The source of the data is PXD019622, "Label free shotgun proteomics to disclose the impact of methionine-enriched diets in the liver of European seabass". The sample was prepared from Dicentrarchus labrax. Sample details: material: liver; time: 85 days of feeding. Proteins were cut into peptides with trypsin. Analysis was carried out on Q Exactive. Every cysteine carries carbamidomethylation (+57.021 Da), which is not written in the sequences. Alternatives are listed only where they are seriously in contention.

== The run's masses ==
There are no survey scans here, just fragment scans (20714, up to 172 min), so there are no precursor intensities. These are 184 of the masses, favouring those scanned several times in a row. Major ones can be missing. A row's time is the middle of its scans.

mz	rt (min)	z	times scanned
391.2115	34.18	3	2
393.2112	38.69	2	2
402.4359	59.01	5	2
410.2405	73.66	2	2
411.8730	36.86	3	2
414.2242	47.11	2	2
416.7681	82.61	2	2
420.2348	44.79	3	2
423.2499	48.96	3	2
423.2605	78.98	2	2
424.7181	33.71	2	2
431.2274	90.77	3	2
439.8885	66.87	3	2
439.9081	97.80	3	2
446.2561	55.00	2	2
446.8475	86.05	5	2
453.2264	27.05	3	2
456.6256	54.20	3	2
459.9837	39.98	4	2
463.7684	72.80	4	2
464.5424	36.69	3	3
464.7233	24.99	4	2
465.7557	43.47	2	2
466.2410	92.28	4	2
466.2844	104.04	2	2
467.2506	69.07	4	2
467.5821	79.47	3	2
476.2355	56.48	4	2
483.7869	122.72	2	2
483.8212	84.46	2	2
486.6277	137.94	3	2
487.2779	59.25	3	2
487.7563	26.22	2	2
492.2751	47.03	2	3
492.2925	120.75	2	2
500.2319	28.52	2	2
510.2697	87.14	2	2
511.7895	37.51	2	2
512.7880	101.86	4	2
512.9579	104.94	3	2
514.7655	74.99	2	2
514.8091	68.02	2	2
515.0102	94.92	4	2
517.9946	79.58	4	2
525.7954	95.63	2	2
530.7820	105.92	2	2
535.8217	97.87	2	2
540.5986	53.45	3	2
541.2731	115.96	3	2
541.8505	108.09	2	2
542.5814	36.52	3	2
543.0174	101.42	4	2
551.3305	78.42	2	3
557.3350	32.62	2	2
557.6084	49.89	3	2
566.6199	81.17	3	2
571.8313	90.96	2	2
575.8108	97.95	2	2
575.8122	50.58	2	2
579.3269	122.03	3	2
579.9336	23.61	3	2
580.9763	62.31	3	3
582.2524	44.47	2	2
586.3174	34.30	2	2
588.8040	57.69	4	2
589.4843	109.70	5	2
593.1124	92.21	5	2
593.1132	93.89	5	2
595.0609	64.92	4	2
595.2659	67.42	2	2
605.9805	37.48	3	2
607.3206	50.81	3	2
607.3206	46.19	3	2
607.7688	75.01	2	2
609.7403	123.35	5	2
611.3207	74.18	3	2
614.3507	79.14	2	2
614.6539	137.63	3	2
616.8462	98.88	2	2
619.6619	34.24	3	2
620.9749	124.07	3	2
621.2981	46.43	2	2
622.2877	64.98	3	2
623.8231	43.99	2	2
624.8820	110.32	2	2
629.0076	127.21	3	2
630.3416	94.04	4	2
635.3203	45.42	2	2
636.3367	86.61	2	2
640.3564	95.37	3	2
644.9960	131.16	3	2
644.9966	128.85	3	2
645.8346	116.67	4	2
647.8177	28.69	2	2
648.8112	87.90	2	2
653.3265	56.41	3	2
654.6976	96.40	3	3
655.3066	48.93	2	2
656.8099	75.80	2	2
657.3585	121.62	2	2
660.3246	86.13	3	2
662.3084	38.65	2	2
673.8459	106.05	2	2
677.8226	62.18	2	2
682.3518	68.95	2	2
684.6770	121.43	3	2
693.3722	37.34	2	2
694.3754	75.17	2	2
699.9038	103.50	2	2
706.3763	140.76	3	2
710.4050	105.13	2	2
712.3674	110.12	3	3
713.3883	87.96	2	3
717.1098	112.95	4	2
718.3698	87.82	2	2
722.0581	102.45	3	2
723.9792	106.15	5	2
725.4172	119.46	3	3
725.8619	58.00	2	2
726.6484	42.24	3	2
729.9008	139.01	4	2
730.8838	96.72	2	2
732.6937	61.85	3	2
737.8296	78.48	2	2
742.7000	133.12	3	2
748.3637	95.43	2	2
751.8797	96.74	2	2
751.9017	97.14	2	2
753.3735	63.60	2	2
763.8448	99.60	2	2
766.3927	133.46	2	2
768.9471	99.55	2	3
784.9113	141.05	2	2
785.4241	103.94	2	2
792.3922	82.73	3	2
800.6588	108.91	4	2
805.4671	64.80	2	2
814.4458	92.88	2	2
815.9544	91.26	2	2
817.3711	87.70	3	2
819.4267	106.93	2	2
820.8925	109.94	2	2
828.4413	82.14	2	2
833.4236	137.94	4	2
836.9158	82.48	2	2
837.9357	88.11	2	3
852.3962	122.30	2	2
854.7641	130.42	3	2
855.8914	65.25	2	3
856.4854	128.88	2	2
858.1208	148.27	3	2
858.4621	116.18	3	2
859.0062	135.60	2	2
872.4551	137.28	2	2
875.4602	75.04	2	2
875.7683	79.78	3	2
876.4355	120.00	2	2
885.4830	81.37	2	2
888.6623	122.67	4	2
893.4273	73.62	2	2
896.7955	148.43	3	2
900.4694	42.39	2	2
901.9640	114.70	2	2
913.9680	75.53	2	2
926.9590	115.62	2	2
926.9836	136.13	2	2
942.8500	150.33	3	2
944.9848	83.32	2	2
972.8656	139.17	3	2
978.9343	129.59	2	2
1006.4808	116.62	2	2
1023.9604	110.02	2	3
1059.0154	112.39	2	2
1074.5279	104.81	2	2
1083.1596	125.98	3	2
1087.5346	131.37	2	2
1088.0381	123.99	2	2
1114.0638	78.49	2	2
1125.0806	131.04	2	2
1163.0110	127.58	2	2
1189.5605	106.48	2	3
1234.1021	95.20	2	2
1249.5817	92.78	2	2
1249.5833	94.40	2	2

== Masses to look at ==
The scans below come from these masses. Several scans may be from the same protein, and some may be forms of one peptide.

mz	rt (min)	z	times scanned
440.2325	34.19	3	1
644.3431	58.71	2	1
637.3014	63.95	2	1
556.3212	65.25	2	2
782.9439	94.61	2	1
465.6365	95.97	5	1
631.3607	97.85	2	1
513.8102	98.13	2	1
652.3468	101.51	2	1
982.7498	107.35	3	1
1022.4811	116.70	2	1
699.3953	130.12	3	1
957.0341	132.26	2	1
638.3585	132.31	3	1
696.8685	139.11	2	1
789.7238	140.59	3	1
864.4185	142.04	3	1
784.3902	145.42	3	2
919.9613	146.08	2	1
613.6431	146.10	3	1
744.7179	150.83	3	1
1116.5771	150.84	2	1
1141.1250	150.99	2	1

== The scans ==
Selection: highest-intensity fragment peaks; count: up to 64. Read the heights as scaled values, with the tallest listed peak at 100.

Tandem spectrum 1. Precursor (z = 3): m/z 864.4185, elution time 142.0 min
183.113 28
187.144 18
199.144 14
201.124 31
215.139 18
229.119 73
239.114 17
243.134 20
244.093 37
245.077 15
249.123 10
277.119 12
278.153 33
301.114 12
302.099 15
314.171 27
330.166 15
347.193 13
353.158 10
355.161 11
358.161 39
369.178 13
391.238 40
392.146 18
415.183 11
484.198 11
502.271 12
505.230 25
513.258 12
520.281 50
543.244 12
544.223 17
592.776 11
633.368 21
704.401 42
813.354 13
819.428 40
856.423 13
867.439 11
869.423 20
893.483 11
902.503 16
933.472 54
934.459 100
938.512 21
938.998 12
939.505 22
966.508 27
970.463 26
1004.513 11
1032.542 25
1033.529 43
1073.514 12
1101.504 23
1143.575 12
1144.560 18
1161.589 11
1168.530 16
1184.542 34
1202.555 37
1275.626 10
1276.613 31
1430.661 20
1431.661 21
Annotation:
| m/z | ion |
|---|---|
| 278.153 | y2 |
| 391.238 | y3 |
| 520.281 | y4 |
| 633.368 | y5 |
| 704.401 | y6 |
| 819.428 | y7 |
| 934.459 | y8 |
| 1033.529 | y9 |
| 1161.589 | y10 |
| 1276.613 | y11 |
| 229.119 | b2 |
| 358.161 | b3 |
| 505.230 | b4 |
| 856.423 | b7 |
| 970.463 | b8 |
| 1101.504 | b9 |
| 1202.555 | b10 |
| 1430.661 | b12 |
| 502.271 | y4-H2O |
| 1143.575 | y10-H2O |
| 1144.560 | y10-NH3 |
| 1184.542 | b10-H2O |
| 592.776 | b10-H2O^2 |
| 201.124 | a2 |
| 330.166 | a3 |
| 1073.514 | a9 |
| 187.144 | internal IT-CO |
| 215.139 | internal IT |
| 239.114 | internal TH |
| 243.134 | internal IE |
| 244.093 | internal DQ |
| 245.077 | internal DE |
| 249.123 | internal EF-CO |
| 277.119 | internal EF |
| 302.099 | internal N(+0.98)DA |
| 314.171 | internal AIE |
| 353.158 | internal THN |
| 392.146 | internal DEF |
| 415.183 | internal N(+0.98)DAI |
| 484.198 | internal THNM |
| 1431.661 | b12 isotope |
Best hit: LDEFITHNMTLDQVN(+0.98)DAIELMK, 95%
Source protein: Enoyl reductase (ER) domain-containing protein (A0A8P4G658)

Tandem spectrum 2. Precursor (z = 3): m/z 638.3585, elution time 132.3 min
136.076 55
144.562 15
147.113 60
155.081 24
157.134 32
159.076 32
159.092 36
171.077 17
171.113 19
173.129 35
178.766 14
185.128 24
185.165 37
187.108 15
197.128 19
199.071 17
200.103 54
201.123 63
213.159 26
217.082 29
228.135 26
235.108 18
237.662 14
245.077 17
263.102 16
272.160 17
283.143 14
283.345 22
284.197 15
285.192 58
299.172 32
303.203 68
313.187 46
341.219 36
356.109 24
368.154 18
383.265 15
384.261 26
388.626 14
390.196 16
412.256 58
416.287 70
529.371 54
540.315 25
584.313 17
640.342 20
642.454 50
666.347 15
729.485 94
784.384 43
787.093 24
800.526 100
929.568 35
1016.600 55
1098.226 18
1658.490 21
Annotation:
| m/z | ion |
|---|---|
| 147.113 | y1 |
| 303.203 | y3 |
| 416.287 | y4 |
| 529.371 | y5 |
| 642.454 | y6 |
| 729.485 | y7 |
| 800.526 | y8 |
| 929.568 | y9 |
| 1016.600 | y10 |
| 200.103 | b3 |
| 313.187 | b4 |
| 412.256 | b5 |
| 540.315 | b6 |
| 784.384 | b8 |
| 285.192 | y3-H2O |
| 384.261 | a5 |
| 157.134 | internal AI-CO |
| 159.076 | internal AS |
| 171.113 | internal IG |
| 173.129 | internal IS-CO |
| 185.128 | internal AI |
| 185.165 | internal IV-CO |
| 199.071 | internal SE-H2O |
| 201.123 | internal IS |
| 213.159 | internal IV |
| 217.082 | internal SE |
| 228.135 | internal VQ |
| 245.077 | internal ED |
| 272.160 | internal ASL |
| 284.197 | internal AIV |
| 341.219 | internal IVQ |
| 383.265 | internal IIGV |
Best hit: AGAIVQEDISEASLIIGVK, 99%
Source protein: Alpha-aminoadipic semialdehyde synthase, mitochondrial (aass, A0A8C4FA07)

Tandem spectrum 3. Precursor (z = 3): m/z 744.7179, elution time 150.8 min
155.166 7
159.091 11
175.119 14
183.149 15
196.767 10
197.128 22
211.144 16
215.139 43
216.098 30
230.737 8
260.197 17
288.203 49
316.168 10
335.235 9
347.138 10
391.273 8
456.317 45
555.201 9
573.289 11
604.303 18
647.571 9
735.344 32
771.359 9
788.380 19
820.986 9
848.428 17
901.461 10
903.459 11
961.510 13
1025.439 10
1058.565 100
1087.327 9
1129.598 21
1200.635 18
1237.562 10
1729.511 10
Annotation:
| m/z | ion |
|---|---|
| 175.119 | y1 |
| 288.203 | y2 |
| 604.303 | y5 |
| 735.344 | y6 |
| 848.428 | y7 |
| 961.510 | y8 |
| 1058.565 | y9 |
| 1129.598 | y10 |
| 1200.635 | y11 |
| 216.098 | b2 |
| 347.138 | b3 |
| 788.380 | b7 |
| 901.461 | b8 |
| 183.149 | internal PL-CO |
| 211.144 | internal PL |
| 316.168 | internal MAL |
| 159.091 | immonium W |
Best hit: SQMALWAIMAAPLIMSNDLR, 99%
Source protein: Alpha-galactosidase (LOC127367454, A0A8C4HQQ1)

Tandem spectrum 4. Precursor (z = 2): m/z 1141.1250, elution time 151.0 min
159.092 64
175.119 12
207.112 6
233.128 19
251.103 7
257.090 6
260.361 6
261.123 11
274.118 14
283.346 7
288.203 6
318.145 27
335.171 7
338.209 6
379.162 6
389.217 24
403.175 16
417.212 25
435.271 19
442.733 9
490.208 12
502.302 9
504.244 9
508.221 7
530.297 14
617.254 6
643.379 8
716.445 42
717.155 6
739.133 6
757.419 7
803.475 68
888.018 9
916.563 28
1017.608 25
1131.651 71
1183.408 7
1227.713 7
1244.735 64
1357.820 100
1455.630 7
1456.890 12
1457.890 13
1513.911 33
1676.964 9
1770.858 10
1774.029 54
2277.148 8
Annotation:
| m/z | ion |
|---|---|
| 175.119 | y1 |
| 288.203 | y2 |
| 435.271 | y3 |
| 716.445 | y6 |
| 803.475 | y7 |
| 916.563 | y8 |
| 1017.608 | y9 |
| 1131.651 | y10 |
| 1244.735 | y11 |
| 1357.820 | y12 |
| 1456.890 | y13 |
| 1513.911 | y14 |
| 1676.964 | y15 |
| 1774.029 | y16 |
| 508.221 | b4 |
| 1227.713 | y11-NH3 |
| 403.175 | b3-H2O |
| 490.208 | b4-H2O |
| 207.112 | a2 |
| 233.128 | internal PY-CO |
| 261.123 | internal PY |
| 274.118 | internal SW |
| 318.145 | internal PYG |
| 417.212 | internal PYGV |
| 530.297 | internal PYGVL |
| 643.379 | internal PYGVLL |
| 159.092 | immonium W |
| 1457.890 | y13 isotope |
Best hit: FSWSPYGVLLNTISPAIFLR, 99%
Source protein: Alpha-aminoadipic semialdehyde synthase, mitochondrial (aass, A0A8C4FA07)

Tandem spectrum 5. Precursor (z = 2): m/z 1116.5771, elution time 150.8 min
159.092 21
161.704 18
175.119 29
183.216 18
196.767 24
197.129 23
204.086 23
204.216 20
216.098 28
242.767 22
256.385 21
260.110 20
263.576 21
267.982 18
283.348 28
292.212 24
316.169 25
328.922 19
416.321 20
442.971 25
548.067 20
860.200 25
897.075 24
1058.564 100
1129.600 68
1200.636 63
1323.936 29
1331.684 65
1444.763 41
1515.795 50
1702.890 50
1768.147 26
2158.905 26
The same neutral mass as scan 3, at another charge and at about the same time. Recurring here: scan 3's b2, y1, y9, y10 and y11.
Annotation:
| m/z | ion |
|---|---|
| 175.119 | y1 |
| 1058.564 | y9 |
| 1129.600 | y10 |
| 1200.636 | y11 |
| 1331.684 | y12 |
| 1444.763 | y13 |
| 1515.795 | y14 |
| 216.098 | b2 |
| 316.169 | internal MAL |
| 159.092 | immonium W |
Best hit: SQMALWAIMAAPLIMSNDLR, 90%
Source protein: Alpha-galactosidase (LOC127367454, A0A8C4HQQ1)

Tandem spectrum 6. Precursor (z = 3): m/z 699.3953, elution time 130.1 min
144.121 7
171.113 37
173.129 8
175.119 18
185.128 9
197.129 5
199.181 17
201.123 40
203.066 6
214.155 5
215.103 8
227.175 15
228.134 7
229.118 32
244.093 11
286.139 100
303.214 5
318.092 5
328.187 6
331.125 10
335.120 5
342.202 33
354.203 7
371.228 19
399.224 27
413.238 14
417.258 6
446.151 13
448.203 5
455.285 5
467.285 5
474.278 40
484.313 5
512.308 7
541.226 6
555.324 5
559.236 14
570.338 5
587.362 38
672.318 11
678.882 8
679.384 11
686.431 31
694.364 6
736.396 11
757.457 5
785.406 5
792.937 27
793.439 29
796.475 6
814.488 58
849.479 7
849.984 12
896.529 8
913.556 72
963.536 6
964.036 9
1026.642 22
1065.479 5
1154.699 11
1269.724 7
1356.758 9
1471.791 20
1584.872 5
Annotation:
| m/z | ion |
|---|---|
| 175.119 | y1 |
| 303.214 | y2 |
| 417.258 | y3 |
| 474.278 | y4 |
| 587.362 | y5 |
| 686.431 | y6 |
| 814.488 | y7 |
| 913.556 | y8 |
| 1026.642 | y9 |
| 1154.699 | y10 |
| 1269.724 | y11 |
| 1356.758 | y12 |
| 678.882 | y12^2 |
| 1471.791 | y13 |
| 736.396 | y13^2 |
| 1584.872 | y14 |
| 792.937 | y14^2 |
| 849.479 | y15^2 |
| 963.536 | y17^2 |
| 171.113 | b2 |
| 286.139 | b3 |
| 399.224 | b4 |
| 512.308 | b5 |
| 570.338 | y5-NH3 |
| 896.529 | y8-NH3 |
| 371.228 | a4 |
| 484.313 | a5 |
| 199.181 | internal LL-CO |
| 201.123 | internal DL-CO |
| 203.066 | internal DS |
| 215.103 | internal VD |
| 227.175 | internal LL |
| 228.134 | internal VQ |
| 229.118 | internal DL |
| 244.093 | internal DQ |
| 318.092 | internal DSD |
| 328.187 | internal VDL |
| 331.125 | internal SDQ |
| 342.202 | internal DLL |
| 446.151 | internal DSDQ |
| 455.285 | internal DLLL |
| 679.384 | y12^2 isotope |
| 793.439 | y14^2 isotope |
| 849.984 | y15^2 isotope |
| 964.036 | y17^2 isotope |
Best hit: AVDLLLDSDQIVQVLGNKR, 99%
Source protein: Peroxiredoxin-5 (A0A8K2A5E9)

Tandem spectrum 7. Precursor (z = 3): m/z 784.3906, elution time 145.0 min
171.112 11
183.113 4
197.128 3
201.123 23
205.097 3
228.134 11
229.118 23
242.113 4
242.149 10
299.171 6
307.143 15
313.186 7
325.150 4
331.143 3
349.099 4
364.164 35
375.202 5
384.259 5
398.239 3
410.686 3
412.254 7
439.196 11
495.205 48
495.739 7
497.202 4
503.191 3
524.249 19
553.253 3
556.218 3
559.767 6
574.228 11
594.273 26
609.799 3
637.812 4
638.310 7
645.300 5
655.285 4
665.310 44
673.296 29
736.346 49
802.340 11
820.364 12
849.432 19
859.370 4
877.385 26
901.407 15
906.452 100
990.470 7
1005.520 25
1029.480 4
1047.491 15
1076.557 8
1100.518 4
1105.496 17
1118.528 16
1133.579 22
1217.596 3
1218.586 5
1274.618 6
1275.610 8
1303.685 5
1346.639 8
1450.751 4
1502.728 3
Annotation:
| m/z | ion |
|---|---|
| 307.143 | y2 |
| 364.164 | y3 |
| 495.205 | y4 |
| 594.273 | y5 |
| 665.310 | y6 |
| 736.346 | y7 |
| 849.432 | y8 |
| 906.452 | y9 |
| 1005.520 | y10 |
| 1076.557 | y11 |
| 1133.579 | y12 |
| 1303.685 | y14 |
| 1450.751 | y15 |
| 229.118 | b2 |
| 802.340 | b8 |
| 901.407 | b9 |
| 1105.496 | b11 |
| 1218.586 | b12 |
| 1275.610 | b13 |
| 1346.639 | b14 |
| 1502.728 | b16 |
| 201.123 | a2 |
| 171.112 | internal AV |
| 205.097 | internal FG |
| 228.134 | internal GLG |
| 242.113 | internal PGS |
| 242.149 | internal LGA |
| 299.171 | internal GLGA |
| 313.186 | internal GLAA |
| 331.143 | internal CAV |
| 349.099 | internal MGC |
| 375.202 | internal AVFG |
| 503.191 | internal PGSTC |
| 574.228 | internal PGSTCA |
Best hit: VEPGSTCAVFGLGAVGLAAVMGCK, 99%
Source protein: Enoyl reductase (ER) domain-containing protein (A0A8P4G658)

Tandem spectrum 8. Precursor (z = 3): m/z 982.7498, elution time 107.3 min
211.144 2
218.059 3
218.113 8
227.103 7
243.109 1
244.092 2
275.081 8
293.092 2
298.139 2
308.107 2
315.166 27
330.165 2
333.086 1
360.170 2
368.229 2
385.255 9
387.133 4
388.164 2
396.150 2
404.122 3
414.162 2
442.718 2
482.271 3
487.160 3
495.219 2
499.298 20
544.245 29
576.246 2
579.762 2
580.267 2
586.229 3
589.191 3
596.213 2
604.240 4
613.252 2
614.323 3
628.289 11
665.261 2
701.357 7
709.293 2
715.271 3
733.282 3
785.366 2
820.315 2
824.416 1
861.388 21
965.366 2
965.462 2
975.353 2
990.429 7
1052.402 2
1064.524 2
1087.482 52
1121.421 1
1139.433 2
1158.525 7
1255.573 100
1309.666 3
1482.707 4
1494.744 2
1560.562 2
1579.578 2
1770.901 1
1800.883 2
Annotation:
| m/z | ion |
|---|---|
| 385.255 | y3 |
| 499.298 | y4 |
| 614.323 | y5 |
| 701.357 | y6 |
| 861.388 | y7 |
| 990.429 | y8 |
| 1087.482 | y9 |
| 544.245 | y9^2 |
| 1158.525 | y10 |
| 579.762 | y10^2 |
| 1255.573 | y11 |
| 628.289 | y11^2 |
| 1482.707 | y14 |
| 244.092 | b3 |
| 404.122 | b4 |
| 604.240 | b6 |
| 733.282 | b7 |
| 820.315 | b8 |
| 368.229 | y3-NH3 |
| 482.271 | y4-NH3 |
| 487.160 | b5-H2O |
| 586.229 | b6-H2O |
| 715.271 | b7-H2O |
| 965.366 | b9-H2O |
| 1052.402 | b10-H2O |
| 1139.433 | b11-H2O |
| 1560.562 | b15-H2O |
| 576.246 | a6 |
| 211.144 | internal LP |
| 218.059 | internal GC |
| 227.103 | internal PE |
| 275.081 | internal CGG |
| 298.139 | internal APE |
| 308.107 | internal FC |
| 330.165 | internal TVE |
| 333.086 | internal DGC |
| 387.133 | internal PEC |
| 388.164 | internal CGGL |
| 414.162 | internal SDNP |
| 589.191 | internal PECSD |
| 580.267 | y10^2 isotope |
Best hit: ADGCTVESYSSFCGGLPAPECSDNPLR, 99%
Source protein: Alpha-aminoadipic semialdehyde synthase, mitochondrial (aass, A0A8C4FA07)

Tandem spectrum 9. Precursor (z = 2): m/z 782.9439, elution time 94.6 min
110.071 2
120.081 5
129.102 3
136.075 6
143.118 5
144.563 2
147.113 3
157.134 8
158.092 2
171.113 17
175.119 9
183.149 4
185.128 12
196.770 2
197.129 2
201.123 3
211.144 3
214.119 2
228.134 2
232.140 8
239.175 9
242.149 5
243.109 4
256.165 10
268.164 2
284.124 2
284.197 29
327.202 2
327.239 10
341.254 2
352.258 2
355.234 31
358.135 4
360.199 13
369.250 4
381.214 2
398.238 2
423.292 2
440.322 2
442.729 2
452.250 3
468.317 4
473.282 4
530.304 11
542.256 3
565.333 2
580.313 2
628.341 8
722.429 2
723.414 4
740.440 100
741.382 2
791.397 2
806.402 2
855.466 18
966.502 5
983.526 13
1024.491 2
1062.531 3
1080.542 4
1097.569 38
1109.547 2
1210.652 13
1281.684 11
Annotation:
| m/z | ion |
|---|---|
| 175.119 | y1 |
| 232.140 | y2 |
| 360.199 | y3 |
| 473.282 | y4 |
| 530.304 | y5 |
| 740.440 | y7 |
| 855.466 | y8 |
| 983.526 | y9 |
| 1097.569 | y10 |
| 1210.652 | y11 |
| 1281.684 | y12 |
| 171.113 | b2 |
| 284.197 | b3 |
| 355.234 | b4 |
| 468.317 | b5 |
| 158.092 | y1-NH3 |
| 723.414 | y7-NH3 |
| 966.502 | y9-NH3 |
| 1080.542 | y10-NH3 |
| 565.333 | b6-NH3 |
| 143.118 | a2 |
| 327.239 | a4 |
| 440.322 | a5 |
| 157.134 | internal AI-CO |
| 183.149 | internal PL-CO |
| 185.128 | internal AI |
| 211.144 | internal PL |
| 228.134 | internal IN |
| 242.149 | internal IQ |
| 243.109 | internal NQ |
| 256.165 | internal AIA |
| 268.164 | internal PLG |
| 358.135 | internal NQD |
| 369.250 | internal AIAI |
Best hit: VAIAINQDPLGIQGR, 99%
Source protein: Alpha-galactosidase (LOC127367454, A0A8C4HQQ1)

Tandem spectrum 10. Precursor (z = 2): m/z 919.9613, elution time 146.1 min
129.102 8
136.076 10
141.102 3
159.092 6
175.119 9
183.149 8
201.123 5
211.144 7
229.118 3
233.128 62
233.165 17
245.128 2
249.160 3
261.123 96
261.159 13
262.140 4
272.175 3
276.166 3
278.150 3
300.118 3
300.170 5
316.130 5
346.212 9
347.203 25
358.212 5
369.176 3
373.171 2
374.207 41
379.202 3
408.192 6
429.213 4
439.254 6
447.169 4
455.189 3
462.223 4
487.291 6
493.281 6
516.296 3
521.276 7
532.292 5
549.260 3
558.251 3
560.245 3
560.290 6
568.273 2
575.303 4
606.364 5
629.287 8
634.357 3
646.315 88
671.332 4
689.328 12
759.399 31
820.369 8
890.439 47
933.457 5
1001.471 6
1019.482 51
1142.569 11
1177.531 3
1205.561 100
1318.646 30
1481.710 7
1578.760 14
Annotation:
| m/z | ion |
|---|---|
| 175.119 | y1 |
| 276.166 | y2 |
| 347.203 | y3 |
| 549.260 | y5 |
| 646.315 | y6 |
| 759.399 | y7 |
| 890.439 | y8 |
| 1019.482 | y9 |
| 1205.561 | y10 |
| 1318.646 | y11 |
| 1481.710 | y12 |
| 1578.760 | y13 |
| 261.159 | b2 |
| 358.212 | b3 |
| 521.276 | b4 |
| 634.357 | b5 |
| 629.287 | y6-NH3 |
| 1001.471 | y9-H2O |
| 233.165 | a2 |
| 493.281 | a4 |
| 606.364 | a5 |
| 183.149 | internal LP-CO |
| 211.144 | internal LP |
| 233.128 | internal PY-CO |
| 245.128 | internal FP |
| 261.123 | internal PY |
| 272.175 | internal IW-CO |
| 300.118 | internal PSD |
| 300.170 | internal IW |
| 316.130 | internal WE |
| 374.207 | internal PYI |
| 408.192 | internal FPY |
| 429.213 | internal IWE |
| 447.169 | internal WEM |
| 560.290 | internal PYIW |
| 689.328 | internal PYIWE |
| 820.369 | internal PYIWEM |
| 136.076 | immonium Y |
| 159.092 | immonium W |
Best hit: LFPYIWEMLPSDATR, 99%
Source protein: Alpha-aminoadipic semialdehyde synthase, mitochondrial (aass, A0A8C4FA07)

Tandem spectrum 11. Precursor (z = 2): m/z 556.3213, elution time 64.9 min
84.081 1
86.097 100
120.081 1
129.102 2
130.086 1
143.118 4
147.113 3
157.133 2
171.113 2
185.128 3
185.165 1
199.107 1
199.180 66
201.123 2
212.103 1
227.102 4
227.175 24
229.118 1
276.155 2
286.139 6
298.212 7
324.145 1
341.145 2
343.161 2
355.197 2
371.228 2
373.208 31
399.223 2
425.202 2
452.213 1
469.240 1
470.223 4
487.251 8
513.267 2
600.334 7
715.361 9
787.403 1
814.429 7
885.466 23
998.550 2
Annotation:
| m/z | ion |
|---|---|
| 147.113 | y1 |
| 276.155 | y2 |
| 373.208 | y3 |
| 487.251 | y4 |
| 600.334 | y5 |
| 715.361 | y6 |
| 814.429 | y7 |
| 885.466 | y8 |
| 998.550 | y9 |
| 227.175 | b2 |
| 298.212 | b3 |
| 129.102 | y1-H2O |
| 130.086 | y1-NH3 |
| 355.197 | y3-H2O |
| 469.240 | y4-H2O |
| 470.223 | y4-NH3 |
| 199.180 | a2 |
| 143.118 | internal AV-CO |
| 157.133 | internal IA-CO |
| 171.113 | internal AV |
| 185.128 | internal IA |
| 199.107 | internal PE-CO |
| 201.123 | internal DI-CO |
| 212.103 | internal NP |
| 227.102 | internal PE |
| 229.118 | internal DI |
| 286.139 | internal AVD |
| 341.145 | internal NPE |
| 343.161 | internal DIN |
| 399.223 | internal IAVD |
| 84.081 | immonium K-NH3 |
| 86.097 | immonium L/I |
Best hit: IIAVDINPEK, 99%
Source protein: Enoyl reductase (ER) domain-containing protein (A0A8P4G658)

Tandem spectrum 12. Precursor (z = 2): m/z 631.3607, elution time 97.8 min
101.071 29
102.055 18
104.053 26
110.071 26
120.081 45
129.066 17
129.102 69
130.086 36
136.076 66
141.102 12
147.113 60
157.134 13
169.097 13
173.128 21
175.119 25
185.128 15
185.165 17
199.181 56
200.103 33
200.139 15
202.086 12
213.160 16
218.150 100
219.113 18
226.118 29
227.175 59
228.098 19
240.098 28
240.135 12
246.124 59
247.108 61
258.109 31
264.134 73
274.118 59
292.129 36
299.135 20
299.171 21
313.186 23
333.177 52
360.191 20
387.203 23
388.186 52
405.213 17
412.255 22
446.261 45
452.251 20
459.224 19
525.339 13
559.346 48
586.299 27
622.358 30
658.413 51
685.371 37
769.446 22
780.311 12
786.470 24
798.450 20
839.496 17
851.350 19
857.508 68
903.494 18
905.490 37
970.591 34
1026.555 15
Annotation: no ion series assigned
Best hit: no reliable match

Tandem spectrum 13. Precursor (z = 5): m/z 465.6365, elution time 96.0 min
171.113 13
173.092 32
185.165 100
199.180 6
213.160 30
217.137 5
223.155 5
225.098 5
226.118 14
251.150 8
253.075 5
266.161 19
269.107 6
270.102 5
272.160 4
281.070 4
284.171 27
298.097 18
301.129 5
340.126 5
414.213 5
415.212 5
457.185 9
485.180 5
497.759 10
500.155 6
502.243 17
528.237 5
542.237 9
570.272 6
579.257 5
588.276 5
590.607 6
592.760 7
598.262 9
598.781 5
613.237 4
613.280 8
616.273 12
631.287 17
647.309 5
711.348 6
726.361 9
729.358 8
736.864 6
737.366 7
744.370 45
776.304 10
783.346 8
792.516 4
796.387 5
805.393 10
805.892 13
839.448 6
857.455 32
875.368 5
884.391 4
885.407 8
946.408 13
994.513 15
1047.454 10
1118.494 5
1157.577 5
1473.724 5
Annotation:
| m/z | ion |
|---|---|
| 284.171 | y2 |
| 415.212 | y3 |
| 502.243 | y4 |
| 631.287 | y5 |
| 744.370 | y6 |
| 857.455 | y7 |
| 994.513 | y8 |
| 497.759 | y8^2 |
| 1157.577 | y9 |
| 736.864 | y12^2 |
| 805.393 | y13^2 |
| 885.407 | y14^2 |
| 590.607 | y14^3 |
| 647.309 | y16^3 |
| 213.160 | b2 |
| 266.161 | y2-H2O |
| 613.280 | y5-H2O |
| 726.361 | y6-H2O |
| 839.448 | y7-H2O |
| 796.387 | y13-H2O^2 |
| 185.165 | a2 |
| 171.113 | internal VA |
| 173.092 | internal AT |
| 223.155 | internal HL-CO |
| 225.098 | internal HS |
| 251.150 | internal HL |
| 269.107 | internal MH |
| 270.102 | internal CH-CO |
| 272.160 | internal VAT |
| 298.097 | internal CH |
| 301.129 | internal YH |
| 340.126 | internal HSD |
| 414.213 | internal LYH |
| 485.180 | internal ESMH |
| 500.155 | internal CHSD |
| 737.366 | y12^2 isotope |
| 805.892 | y13^2 isotope |
Best hit: IVATAVCHSDLYHLLESMHK, 99%
Source protein: Enoyl reductase (ER) domain-containing protein (A0A8P4G658)

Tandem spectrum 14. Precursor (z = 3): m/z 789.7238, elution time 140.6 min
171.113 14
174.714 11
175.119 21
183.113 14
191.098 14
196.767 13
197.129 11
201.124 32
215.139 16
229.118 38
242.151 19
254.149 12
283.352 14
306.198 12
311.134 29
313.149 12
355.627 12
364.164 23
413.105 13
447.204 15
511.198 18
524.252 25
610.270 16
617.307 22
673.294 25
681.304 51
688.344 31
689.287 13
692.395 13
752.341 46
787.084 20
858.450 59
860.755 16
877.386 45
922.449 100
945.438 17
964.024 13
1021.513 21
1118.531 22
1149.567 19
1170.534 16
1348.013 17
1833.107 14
Relative to scan 7, this peptide measures about 16.00 Da heavier. Recurring here: that scan's b2 and y3. Shifted by that mass: that scan's y4 to 511.198, y5 to 610.270, y6 to 681.304, y7 to 752.341, y9 to 922.449.
Annotation:
| m/z | ion |
|---|---|
| 364.164 | y3 |
| 511.198 | y4 |
| 610.270 | y5 |
| 681.304 | y6 |
| 752.341 | y7 |
| 922.449 | y9 |
| 1021.513 | y10 |
| 1149.567 | y12 |
| 229.118 | b2 |
| 447.204 | y4-CH4SO |
| 617.307 | y6-CH4SO |
| 688.344 | y7-CH4SO |
| 858.450 | y9-CH4SO |
| 201.124 | a2 |
| 242.151 | internal LGA |
Best hit: VEPGSTCAVFGLGAVGLAAVM(+15.99)GCK, 90%
Source protein: Enoyl reductase (ER) domain-containing protein (A0A8P4G658)

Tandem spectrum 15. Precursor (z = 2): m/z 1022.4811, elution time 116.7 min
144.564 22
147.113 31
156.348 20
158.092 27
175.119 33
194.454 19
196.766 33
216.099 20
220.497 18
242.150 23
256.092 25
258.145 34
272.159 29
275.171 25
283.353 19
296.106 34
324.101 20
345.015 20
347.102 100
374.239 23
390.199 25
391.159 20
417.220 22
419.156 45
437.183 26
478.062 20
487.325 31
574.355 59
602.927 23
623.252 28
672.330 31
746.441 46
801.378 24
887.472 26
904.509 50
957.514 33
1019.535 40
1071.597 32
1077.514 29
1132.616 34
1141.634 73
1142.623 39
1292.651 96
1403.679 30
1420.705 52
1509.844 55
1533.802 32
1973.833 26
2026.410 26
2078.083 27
Annotation:
| m/z | ion |
|---|---|
| 147.113 | y1 |
| 275.171 | y2 |
| 374.239 | y3 |
| 487.325 | y4 |
| 574.355 | y5 |
| 746.441 | y7 |
| 904.509 | y9 |
| 1019.535 | y10 |
| 1132.616 | y11 |
| 1292.651 | y12 |
| 1420.705 | y13 |
| 1533.802 | y14 |
| 347.102 | b3 |
| 623.252 | b5 |
| 258.145 | y2-NH3 |
| 1403.679 | y13-NH3 |
| 242.150 | internal LQ |
| 272.159 | internal ASL |
| 296.106 | internal CY-CO |
| 324.101 | internal CY |
| 437.183 | internal CYL |
Best hit: ADCYLQCIDSATASLVQK as its M+1 isotope, 99%
Source protein: Valine--tRNA ligase (A0A8P4G0H1)

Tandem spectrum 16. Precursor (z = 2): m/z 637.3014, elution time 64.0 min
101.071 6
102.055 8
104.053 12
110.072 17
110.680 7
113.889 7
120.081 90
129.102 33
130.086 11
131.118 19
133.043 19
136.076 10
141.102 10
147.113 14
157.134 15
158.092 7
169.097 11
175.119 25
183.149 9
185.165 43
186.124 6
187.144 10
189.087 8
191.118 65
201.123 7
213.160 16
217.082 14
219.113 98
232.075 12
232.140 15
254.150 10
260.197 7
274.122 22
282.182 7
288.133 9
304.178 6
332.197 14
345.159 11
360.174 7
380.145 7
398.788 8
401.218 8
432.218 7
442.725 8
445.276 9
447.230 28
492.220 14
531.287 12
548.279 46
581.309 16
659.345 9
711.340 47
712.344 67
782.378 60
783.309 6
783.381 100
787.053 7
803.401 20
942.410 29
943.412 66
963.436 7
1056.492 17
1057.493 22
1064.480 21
Annotation:
| m/z | ion |
|---|---|
| 175.119 | y1 |
| 232.140 | y2 |
| 447.230 | y4 |
| 548.279 | y5 |
| 711.340 | y6 |
| 782.378 | y7 |
| 942.410 | y8 |
| 219.113 | b2 |
| 332.197 | b3 |
| 158.092 | y1-NH3 |
| 191.118 | a2 |
| 189.087 | internal TS |
| 232.075 | internal CA |
| 274.122 | internal LC |
| 345.159 | internal ALC |
| 101.071 | immonium Q |
| 120.081 | immonium F |
| 133.043 | immonium C(cam) |
| 136.076 | immonium Y |
Best hit: FALCAYTSQGR, 99%
Source protein: Valine--tRNA ligase (A0A8P4G0H1)

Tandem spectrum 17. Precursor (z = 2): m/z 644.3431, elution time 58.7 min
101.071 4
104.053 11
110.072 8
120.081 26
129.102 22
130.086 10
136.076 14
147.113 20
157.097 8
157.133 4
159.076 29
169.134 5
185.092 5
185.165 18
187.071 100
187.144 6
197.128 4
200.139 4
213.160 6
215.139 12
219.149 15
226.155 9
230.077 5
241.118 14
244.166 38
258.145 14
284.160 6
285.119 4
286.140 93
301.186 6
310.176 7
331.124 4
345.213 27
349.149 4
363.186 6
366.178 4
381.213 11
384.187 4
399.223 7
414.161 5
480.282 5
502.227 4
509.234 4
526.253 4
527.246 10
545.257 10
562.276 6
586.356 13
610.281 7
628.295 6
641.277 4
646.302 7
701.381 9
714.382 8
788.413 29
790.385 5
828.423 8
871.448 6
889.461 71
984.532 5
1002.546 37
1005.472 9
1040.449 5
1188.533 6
Annotation:
| m/z | ion |
|---|---|
| 147.113 | y1 |
| 244.166 | y2 |
| 345.213 | y3 |
| 586.356 | y6 |
| 701.381 | y7 |
| 788.413 | y8 |
| 889.461 | y9 |
| 1002.546 | y10 |
| 187.071 | b2 |
| 286.140 | b3 |
| 399.223 | b4 |
| 129.102 | y1-H2O |
| 130.086 | y1-NH3 |
| 226.155 | y2-H2O |
| 871.448 | y9-H2O |
| 984.532 | y10-H2O |
| 381.213 | b4-H2O |
| 159.076 | a2 |
| 258.145 | a3 |
| 185.165 | internal VI-CO |
| 187.144 | internal IT-CO |
| 197.128 | internal IT-H2O |
| 213.160 | internal VI |
| 215.139 | internal IT |
| 331.124 | internal SN(+0.98)GA |
Best hit: DAVITSN(+0.98)GALTPK, 99%
Source protein: Alpha-aminoadipic semialdehyde synthase, mitochondrial (aass, A0A8C4FA07)

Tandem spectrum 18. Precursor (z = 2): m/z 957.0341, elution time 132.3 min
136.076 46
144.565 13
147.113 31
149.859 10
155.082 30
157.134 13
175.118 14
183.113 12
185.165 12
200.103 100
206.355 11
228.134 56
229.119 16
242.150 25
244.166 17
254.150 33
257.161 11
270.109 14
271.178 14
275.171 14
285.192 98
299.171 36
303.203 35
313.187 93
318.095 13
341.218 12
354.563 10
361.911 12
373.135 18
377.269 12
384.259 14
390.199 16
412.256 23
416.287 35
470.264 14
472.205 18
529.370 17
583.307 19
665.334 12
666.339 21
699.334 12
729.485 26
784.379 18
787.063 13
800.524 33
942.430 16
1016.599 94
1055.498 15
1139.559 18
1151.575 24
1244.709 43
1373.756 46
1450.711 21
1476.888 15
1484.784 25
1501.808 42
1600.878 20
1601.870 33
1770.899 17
The same neutral mass as scan 2, at another charge and at about the same time. The peaks in common include scan 2's b8, y1, y3, y4, y5, y7, y8 and y10.
Annotation:
| m/z | ion |
|---|---|
| 147.113 | y1 |
| 303.203 | y3 |
| 416.287 | y4 |
| 529.370 | y5 |
| 729.485 | y7 |
| 800.524 | y8 |
| 1016.599 | y10 |
| 1244.709 | y12 |
| 1373.756 | y13 |
| 1501.808 | y14 |
| 1600.878 | y15 |
| 200.103 | b3 |
| 313.187 | b4 |
| 412.256 | b5 |
| 784.379 | b8 |
| 285.192 | y3-H2O |
| 1484.784 | y14-NH3 |
| 384.259 | a5 |
| 228.134 | internal VQ |
| 229.119 | internal DI |
| 242.150 | internal GAI |
| 341.218 | internal IVQ |
| 373.135 | internal QED |
| 470.264 | internal IVQE |
| 472.205 | internal VQED |
| 1601.870 | y15 isotope |
Best hit: AGAIVQEDISEASLIIGVK, 99%
Source protein: Alpha-aminoadipic semialdehyde synthase, mitochondrial (aass, A0A8C4FA07)

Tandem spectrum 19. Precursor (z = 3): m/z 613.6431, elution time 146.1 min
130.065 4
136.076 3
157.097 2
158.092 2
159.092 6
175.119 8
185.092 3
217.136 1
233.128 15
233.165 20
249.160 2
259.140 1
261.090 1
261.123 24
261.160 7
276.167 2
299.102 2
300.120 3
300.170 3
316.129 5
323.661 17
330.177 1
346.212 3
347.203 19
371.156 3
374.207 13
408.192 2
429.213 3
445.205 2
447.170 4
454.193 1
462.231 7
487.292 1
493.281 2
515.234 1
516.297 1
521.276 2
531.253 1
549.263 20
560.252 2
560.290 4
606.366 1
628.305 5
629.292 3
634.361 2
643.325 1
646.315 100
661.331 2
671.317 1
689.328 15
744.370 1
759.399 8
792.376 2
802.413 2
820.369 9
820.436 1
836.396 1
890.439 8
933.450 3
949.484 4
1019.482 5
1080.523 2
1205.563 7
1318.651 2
Same neutral mass as scan 10, at another charge and at about the same time. The peaks in common include scan 10's y3, y5, y6, y7, y8, y9, y10 and y11.
Annotation:
| m/z | ion |
|---|---|
| 175.119 | y1 |
| 276.167 | y2 |
| 347.203 | y3 |
| 462.231 | y4 |
| 549.263 | y5 |
| 646.315 | y6 |
| 323.661 | y6^2 |
| 759.399 | y7 |
| 890.439 | y8 |
| 1019.482 | y9 |
| 1205.563 | y10 |
| 1318.651 | y11 |
| 261.160 | b2 |
| 521.276 | b4 |
| 634.361 | b5 |
| 820.436 | b6 |
| 949.484 | b7 |
| 1080.523 | b8 |
| 158.092 | y1-NH3 |
| 259.140 | y2-NH3 |
| 330.177 | y3-NH3 |
| 445.205 | y4-NH3 |
| 531.253 | y5-H2O |
| 628.305 | y6-H2O |
| 629.292 | y6-NH3 |
| 233.165 | a2 |
| 493.281 | a4 |
| 606.366 | a5 |
| 157.097 | internal PS-CO |
| 185.092 | internal PS |
| 233.128 | internal PY-CO |
| 261.090 | internal EM |
| 261.123 | internal PY |
| 300.120 | internal PSD |
| 300.170 | internal IW |
| 316.129 | internal WE |
| 371.156 | internal PSDA |
| 374.207 | internal PYI |
| 408.192 | internal FPY |
| 429.213 | internal IWE |
| 447.170 | internal WEM |
| 560.252 | internal IWEM |
| 560.290 | internal PYIW |
| 689.328 | internal PYIWE |
| 820.369 | internal PYIWEM |
| 136.076 | immonium Y |
| 159.092 | immonium W |
Best hit: LFPYIWEMLPSDATR, 99%
Source protein: Alpha-aminoadipic semialdehyde synthase, mitochondrial (aass, A0A8C4FA07)

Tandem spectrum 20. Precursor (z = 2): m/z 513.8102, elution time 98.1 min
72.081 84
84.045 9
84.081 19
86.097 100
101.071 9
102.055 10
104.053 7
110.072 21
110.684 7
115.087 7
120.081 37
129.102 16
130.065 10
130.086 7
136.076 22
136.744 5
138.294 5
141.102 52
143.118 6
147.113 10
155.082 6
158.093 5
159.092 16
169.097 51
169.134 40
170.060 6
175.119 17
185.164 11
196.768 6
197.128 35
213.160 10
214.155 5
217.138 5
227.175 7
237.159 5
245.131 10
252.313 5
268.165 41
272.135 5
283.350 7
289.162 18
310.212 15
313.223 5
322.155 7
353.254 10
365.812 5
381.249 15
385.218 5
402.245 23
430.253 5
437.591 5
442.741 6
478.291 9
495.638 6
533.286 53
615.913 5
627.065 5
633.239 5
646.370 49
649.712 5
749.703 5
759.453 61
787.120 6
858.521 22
Annotation:
| m/z | ion |
|---|---|
| 175.119 | y1 |
| 289.162 | y3 |
| 402.245 | y4 |
| 533.286 | y5 |
| 646.370 | y6 |
| 759.453 | y7 |
| 858.521 | y8 |
| 478.291 | y9^2 |
| 169.097 | b2 |
| 268.165 | b3 |
| 381.249 | b4 |
| 158.093 | y1-NH3 |
| 272.135 | y3-NH3 |
| 385.218 | y4-NH3 |
| 141.102 | a2 |
| 353.254 | a4 |
| 169.134 | internal PV-CO |
| 185.164 | internal VL-CO |
| 197.128 | internal PV |
| 213.160 | internal VL |
| 217.138 | internal LM-CO |
| 227.175 | internal LL |
| 245.131 | internal LM |
| 310.212 | internal PVL |
| 72.081 | immonium V |
| 86.097 | immonium L/I |
| 104.053 | immonium M |
Best hit: APVLLMLGGR, 99%
Source protein: Acylamino-acid-releasing enzyme (A0A8C4IUP9)

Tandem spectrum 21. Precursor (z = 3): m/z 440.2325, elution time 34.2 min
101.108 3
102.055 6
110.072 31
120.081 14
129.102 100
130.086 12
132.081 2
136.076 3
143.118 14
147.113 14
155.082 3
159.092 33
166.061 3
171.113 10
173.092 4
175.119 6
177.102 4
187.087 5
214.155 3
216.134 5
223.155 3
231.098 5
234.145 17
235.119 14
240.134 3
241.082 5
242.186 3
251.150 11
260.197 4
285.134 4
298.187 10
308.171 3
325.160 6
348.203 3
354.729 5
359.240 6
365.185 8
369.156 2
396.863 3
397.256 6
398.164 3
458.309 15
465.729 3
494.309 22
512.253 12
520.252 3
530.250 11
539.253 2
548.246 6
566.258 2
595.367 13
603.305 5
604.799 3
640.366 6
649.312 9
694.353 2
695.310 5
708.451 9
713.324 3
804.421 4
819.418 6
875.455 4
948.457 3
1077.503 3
Annotation:
| m/z | ion |
|---|---|
| 147.113 | y1 |
| 234.145 | y2 |
| 365.185 | y3 |
| 512.253 | y4 |
| 649.312 | y5 |
| 325.160 | y5^2 |
| 819.418 | y7 |
| 948.457 | y8 |
| 1077.503 | y9 |
| 539.253 | y9^2 |
| 603.305 | y10^2 |
| 242.186 | b2 |
| 129.102 | y1-H2O |
| 130.086 | y1-NH3 |
| 216.134 | y2-H2O |
| 465.729 | y8-H2O^2 |
| 530.250 | y9-H2O^2 |
| 308.171 | internal GLH |
| 101.108 | immonium K |
| 102.055 | immonium E |
| 110.072 | immonium H |
| 120.081 | immonium F |
Best hit: LKEEGLHFMSK, 99%
Source protein: Alpha-aminoadipic semialdehyde synthase, mitochondrial (aass, A0A8C4FA07)
Looks chimeric with: AVLHVALR [z=2] - b2 171.113, y1 175.119, y3 359.240, y4 458.309, y5 595.367, y6 708.451

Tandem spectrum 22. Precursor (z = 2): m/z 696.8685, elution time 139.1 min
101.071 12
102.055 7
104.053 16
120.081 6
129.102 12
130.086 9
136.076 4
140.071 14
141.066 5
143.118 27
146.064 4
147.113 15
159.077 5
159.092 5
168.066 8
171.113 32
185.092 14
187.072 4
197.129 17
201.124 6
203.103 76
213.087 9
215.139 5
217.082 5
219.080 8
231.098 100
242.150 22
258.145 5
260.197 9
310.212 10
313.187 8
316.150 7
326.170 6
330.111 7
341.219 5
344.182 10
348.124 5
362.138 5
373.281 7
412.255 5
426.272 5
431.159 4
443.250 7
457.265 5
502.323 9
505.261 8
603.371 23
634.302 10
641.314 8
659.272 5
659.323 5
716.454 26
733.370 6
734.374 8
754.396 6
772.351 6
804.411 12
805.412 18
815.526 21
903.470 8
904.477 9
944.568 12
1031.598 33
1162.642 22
Annotation:
| m/z | ion |
|---|---|
| 147.113 | y1 |
| 260.197 | y2 |
| 373.281 | y3 |
| 502.323 | y4 |
| 603.371 | y5 |
| 716.454 | y6 |
| 815.526 | y7 |
| 944.568 | y8 |
| 1031.598 | y9 |
| 1162.642 | y10 |
| 231.098 | b2 |
| 362.138 | b3 |
| 129.102 | y1-H2O |
| 130.086 | y1-NH3 |
| 213.087 | b2-H2O |
| 431.159 | b4-H2O |
| 659.272 | b6-H2O |
| 772.351 | b7-H2O |
| 203.103 | a2 |
| 197.129 | internal LT-H2O |
| 215.139 | internal LT |
| 217.082 | internal SE |
| 219.080 | internal MS |
| 316.150 | internal SEV |
| 326.170 | internal LTE-H2O |
| 330.111 | internal EMS-H2O |
| 344.182 | internal LTE |
| 348.124 | internal EMS |
| 443.250 | internal EVLT |
| 457.265 | internal LTEI |
| 102.055 | immonium E |
| 104.053 | immonium M |
Best hit: TEMSEVLTEILK, 99%
Source protein: Mitochondrial import inner membrane translocase subunit TIM44 (A0A8C4GLB9)
Looks chimeric with: GIAVALAQTGLSVVAVETQEK [z=3] - b2 171.113, b3 242.150, b4 341.219, b5 412.255, y4 505.261, y5 634.302, y6 733.370, y7 804.411

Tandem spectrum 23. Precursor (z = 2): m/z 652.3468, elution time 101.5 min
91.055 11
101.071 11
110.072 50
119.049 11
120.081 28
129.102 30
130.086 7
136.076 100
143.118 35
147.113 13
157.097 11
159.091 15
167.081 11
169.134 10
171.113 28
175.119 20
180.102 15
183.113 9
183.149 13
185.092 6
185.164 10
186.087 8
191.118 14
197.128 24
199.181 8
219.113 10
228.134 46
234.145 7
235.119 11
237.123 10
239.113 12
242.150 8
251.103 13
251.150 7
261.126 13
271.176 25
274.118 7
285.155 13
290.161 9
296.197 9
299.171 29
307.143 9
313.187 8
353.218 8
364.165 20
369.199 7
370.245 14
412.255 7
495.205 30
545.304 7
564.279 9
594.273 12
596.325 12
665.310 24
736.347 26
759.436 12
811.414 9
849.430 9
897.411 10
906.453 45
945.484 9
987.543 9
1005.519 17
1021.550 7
Compared with scan 7, the neutral mass is about 1047.47 Da lighter. Recurring here: scan 7's y3, y4, y5, y6, y7, y8, y9 and y10. Shifted by that mass: that scan's b12 to 171.113 (b2 here), b13 to 228.134 (b3 here), b14 to 299.171 (b4 here).
Annotation:
| m/z | ion |
|---|---|
| 147.113 | y1 |
| 307.143 | y2 |
| 364.165 | y3 |
| 495.205 | y4 |
| 594.273 | y5 |
| 665.310 | y6 |
| 736.347 | y7 |
| 849.430 | y8 |
| 906.453 | y9 |
| 1005.519 | y10 |
| 171.113 | b2 |
| 228.134 | b3 |
| 299.171 | b4 |
| 129.102 | y1-H2O |
| 130.086 | y1-NH3 |
| 143.118 | a2 |
| 271.176 | a4 |
| 242.150 | internal LGA |
| 285.155 | internal GAVG |
| 313.187 | internal GLAA |
Best hit: GLGAVGLAAVMGCK, 99%
Source protein: Enoyl reductase (ER) domain-containing protein (A0A8P4G658)

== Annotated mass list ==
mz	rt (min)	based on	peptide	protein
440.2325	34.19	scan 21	LKEEGLHFMSK	aass
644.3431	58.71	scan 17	DAVITSN(+0.98)GALTPK	aass
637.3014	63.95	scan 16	FALCAYTSQGR	Valine--tRNA ligase (A0A8P4G0H1)
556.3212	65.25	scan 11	IIAVDINPEK	Enoyl reductase (ER) domain-containing protein (A0A8P4G658)
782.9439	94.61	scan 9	VAIAINQDPLGIQGR	Alpha-galactosidase (A0A8C4HQQ1)
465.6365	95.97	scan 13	IVATAVCHSDLYHLLESMHK	Enoyl reductase (ER) domain-containing protein (A0A8P4G658)
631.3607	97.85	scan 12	unlabelled	-
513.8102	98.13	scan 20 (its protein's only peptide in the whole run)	APVLLMLGGR	Acylamino-acid-releasing enzyme (A0A8C4IUP9) (rests on one peptide)
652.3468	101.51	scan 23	GLGAVGLAAVMGCK	Enoyl reductase (ER) domain-containing protein (A0A8P4G658)
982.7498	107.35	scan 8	ADGCTVESYSSFCGGLPAPECSDNPLR	aass
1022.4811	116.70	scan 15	ADCYLQCIDSATASLVQK as its M+1 isotope	Valine--tRNA ligase (A0A8P4G0H1)
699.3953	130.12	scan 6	AVDLLLDSDQIVQVLGNKR	Peroxiredoxin-5 (A0A8K2A5E9)
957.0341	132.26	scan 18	AGAIVQEDISEASLIIGVK	aass
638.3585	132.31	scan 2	AGAIVQEDISEASLIIGVK	aass
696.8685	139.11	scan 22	TEMSEVLTEILK	Mitochondrial import inner membrane translocase subunit TIM44 (A0A8C4GLB9)
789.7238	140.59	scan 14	VEPGSTCAVFGLGAVGLAAVM(+15.99)GCK	Enoyl reductase (ER) domain-containing protein (A0A8P4G658)
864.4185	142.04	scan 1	LDEFITHNMTLDQVN(+0.98)DAIELMK	Enoyl reductase (ER) domain-containing protein (A0A8P4G658)
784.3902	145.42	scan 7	VEPGSTCAVFGLGAVGLAAVMGCK	Enoyl reductase (ER) domain-containing protein (A0A8P4G658)
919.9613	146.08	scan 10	LFPYIWEMLPSDATR	aass
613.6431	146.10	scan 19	LFPYIWEMLPSDATR	aass
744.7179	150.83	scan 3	SQMALWAIMAAPLIMSNDLR	Alpha-galactosidase (A0A8C4HQQ1)
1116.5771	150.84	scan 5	SQMALWAIMAAPLIMSNDLR	Alpha-galactosidase (A0A8C4HQQ1)
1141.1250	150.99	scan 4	FSWSPYGVLLNTISPAIFLR	aass

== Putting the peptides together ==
- Scans 1, 7, 11, 13, 14 and 23: 5 peptides of Enoyl reductase (ER) domain-containing protein (A0A8P4G658). These scans cover residues 74-93, 223-246, 253-262 and 375-396 of its 410 residues.
- Scans 2, 4, 8, 10, 17, 18, 19 and 21: 6 peptides of Alpha-aminoadipic semialdehyde synthase, mitochondrial (aass, A0A8C4FA07). These scans cover residues 78-96, 432-446, 459-471, 635-661, 664-683 and 925-935 of its 940 residues.
- Scans 3, 5 and 9: 2 peptides of Alpha-galactosidase (LOC127367454, A0A8C4HQQ1). These scans cover residues 270-289 and 303-317 of its 438 residues.
- Scans 15 and 16: 2 peptides of Valine--tRNA ligase (A0A8P4G0H1). These scans cover residues 916-926 and 1130-1147 of its 1262 residues.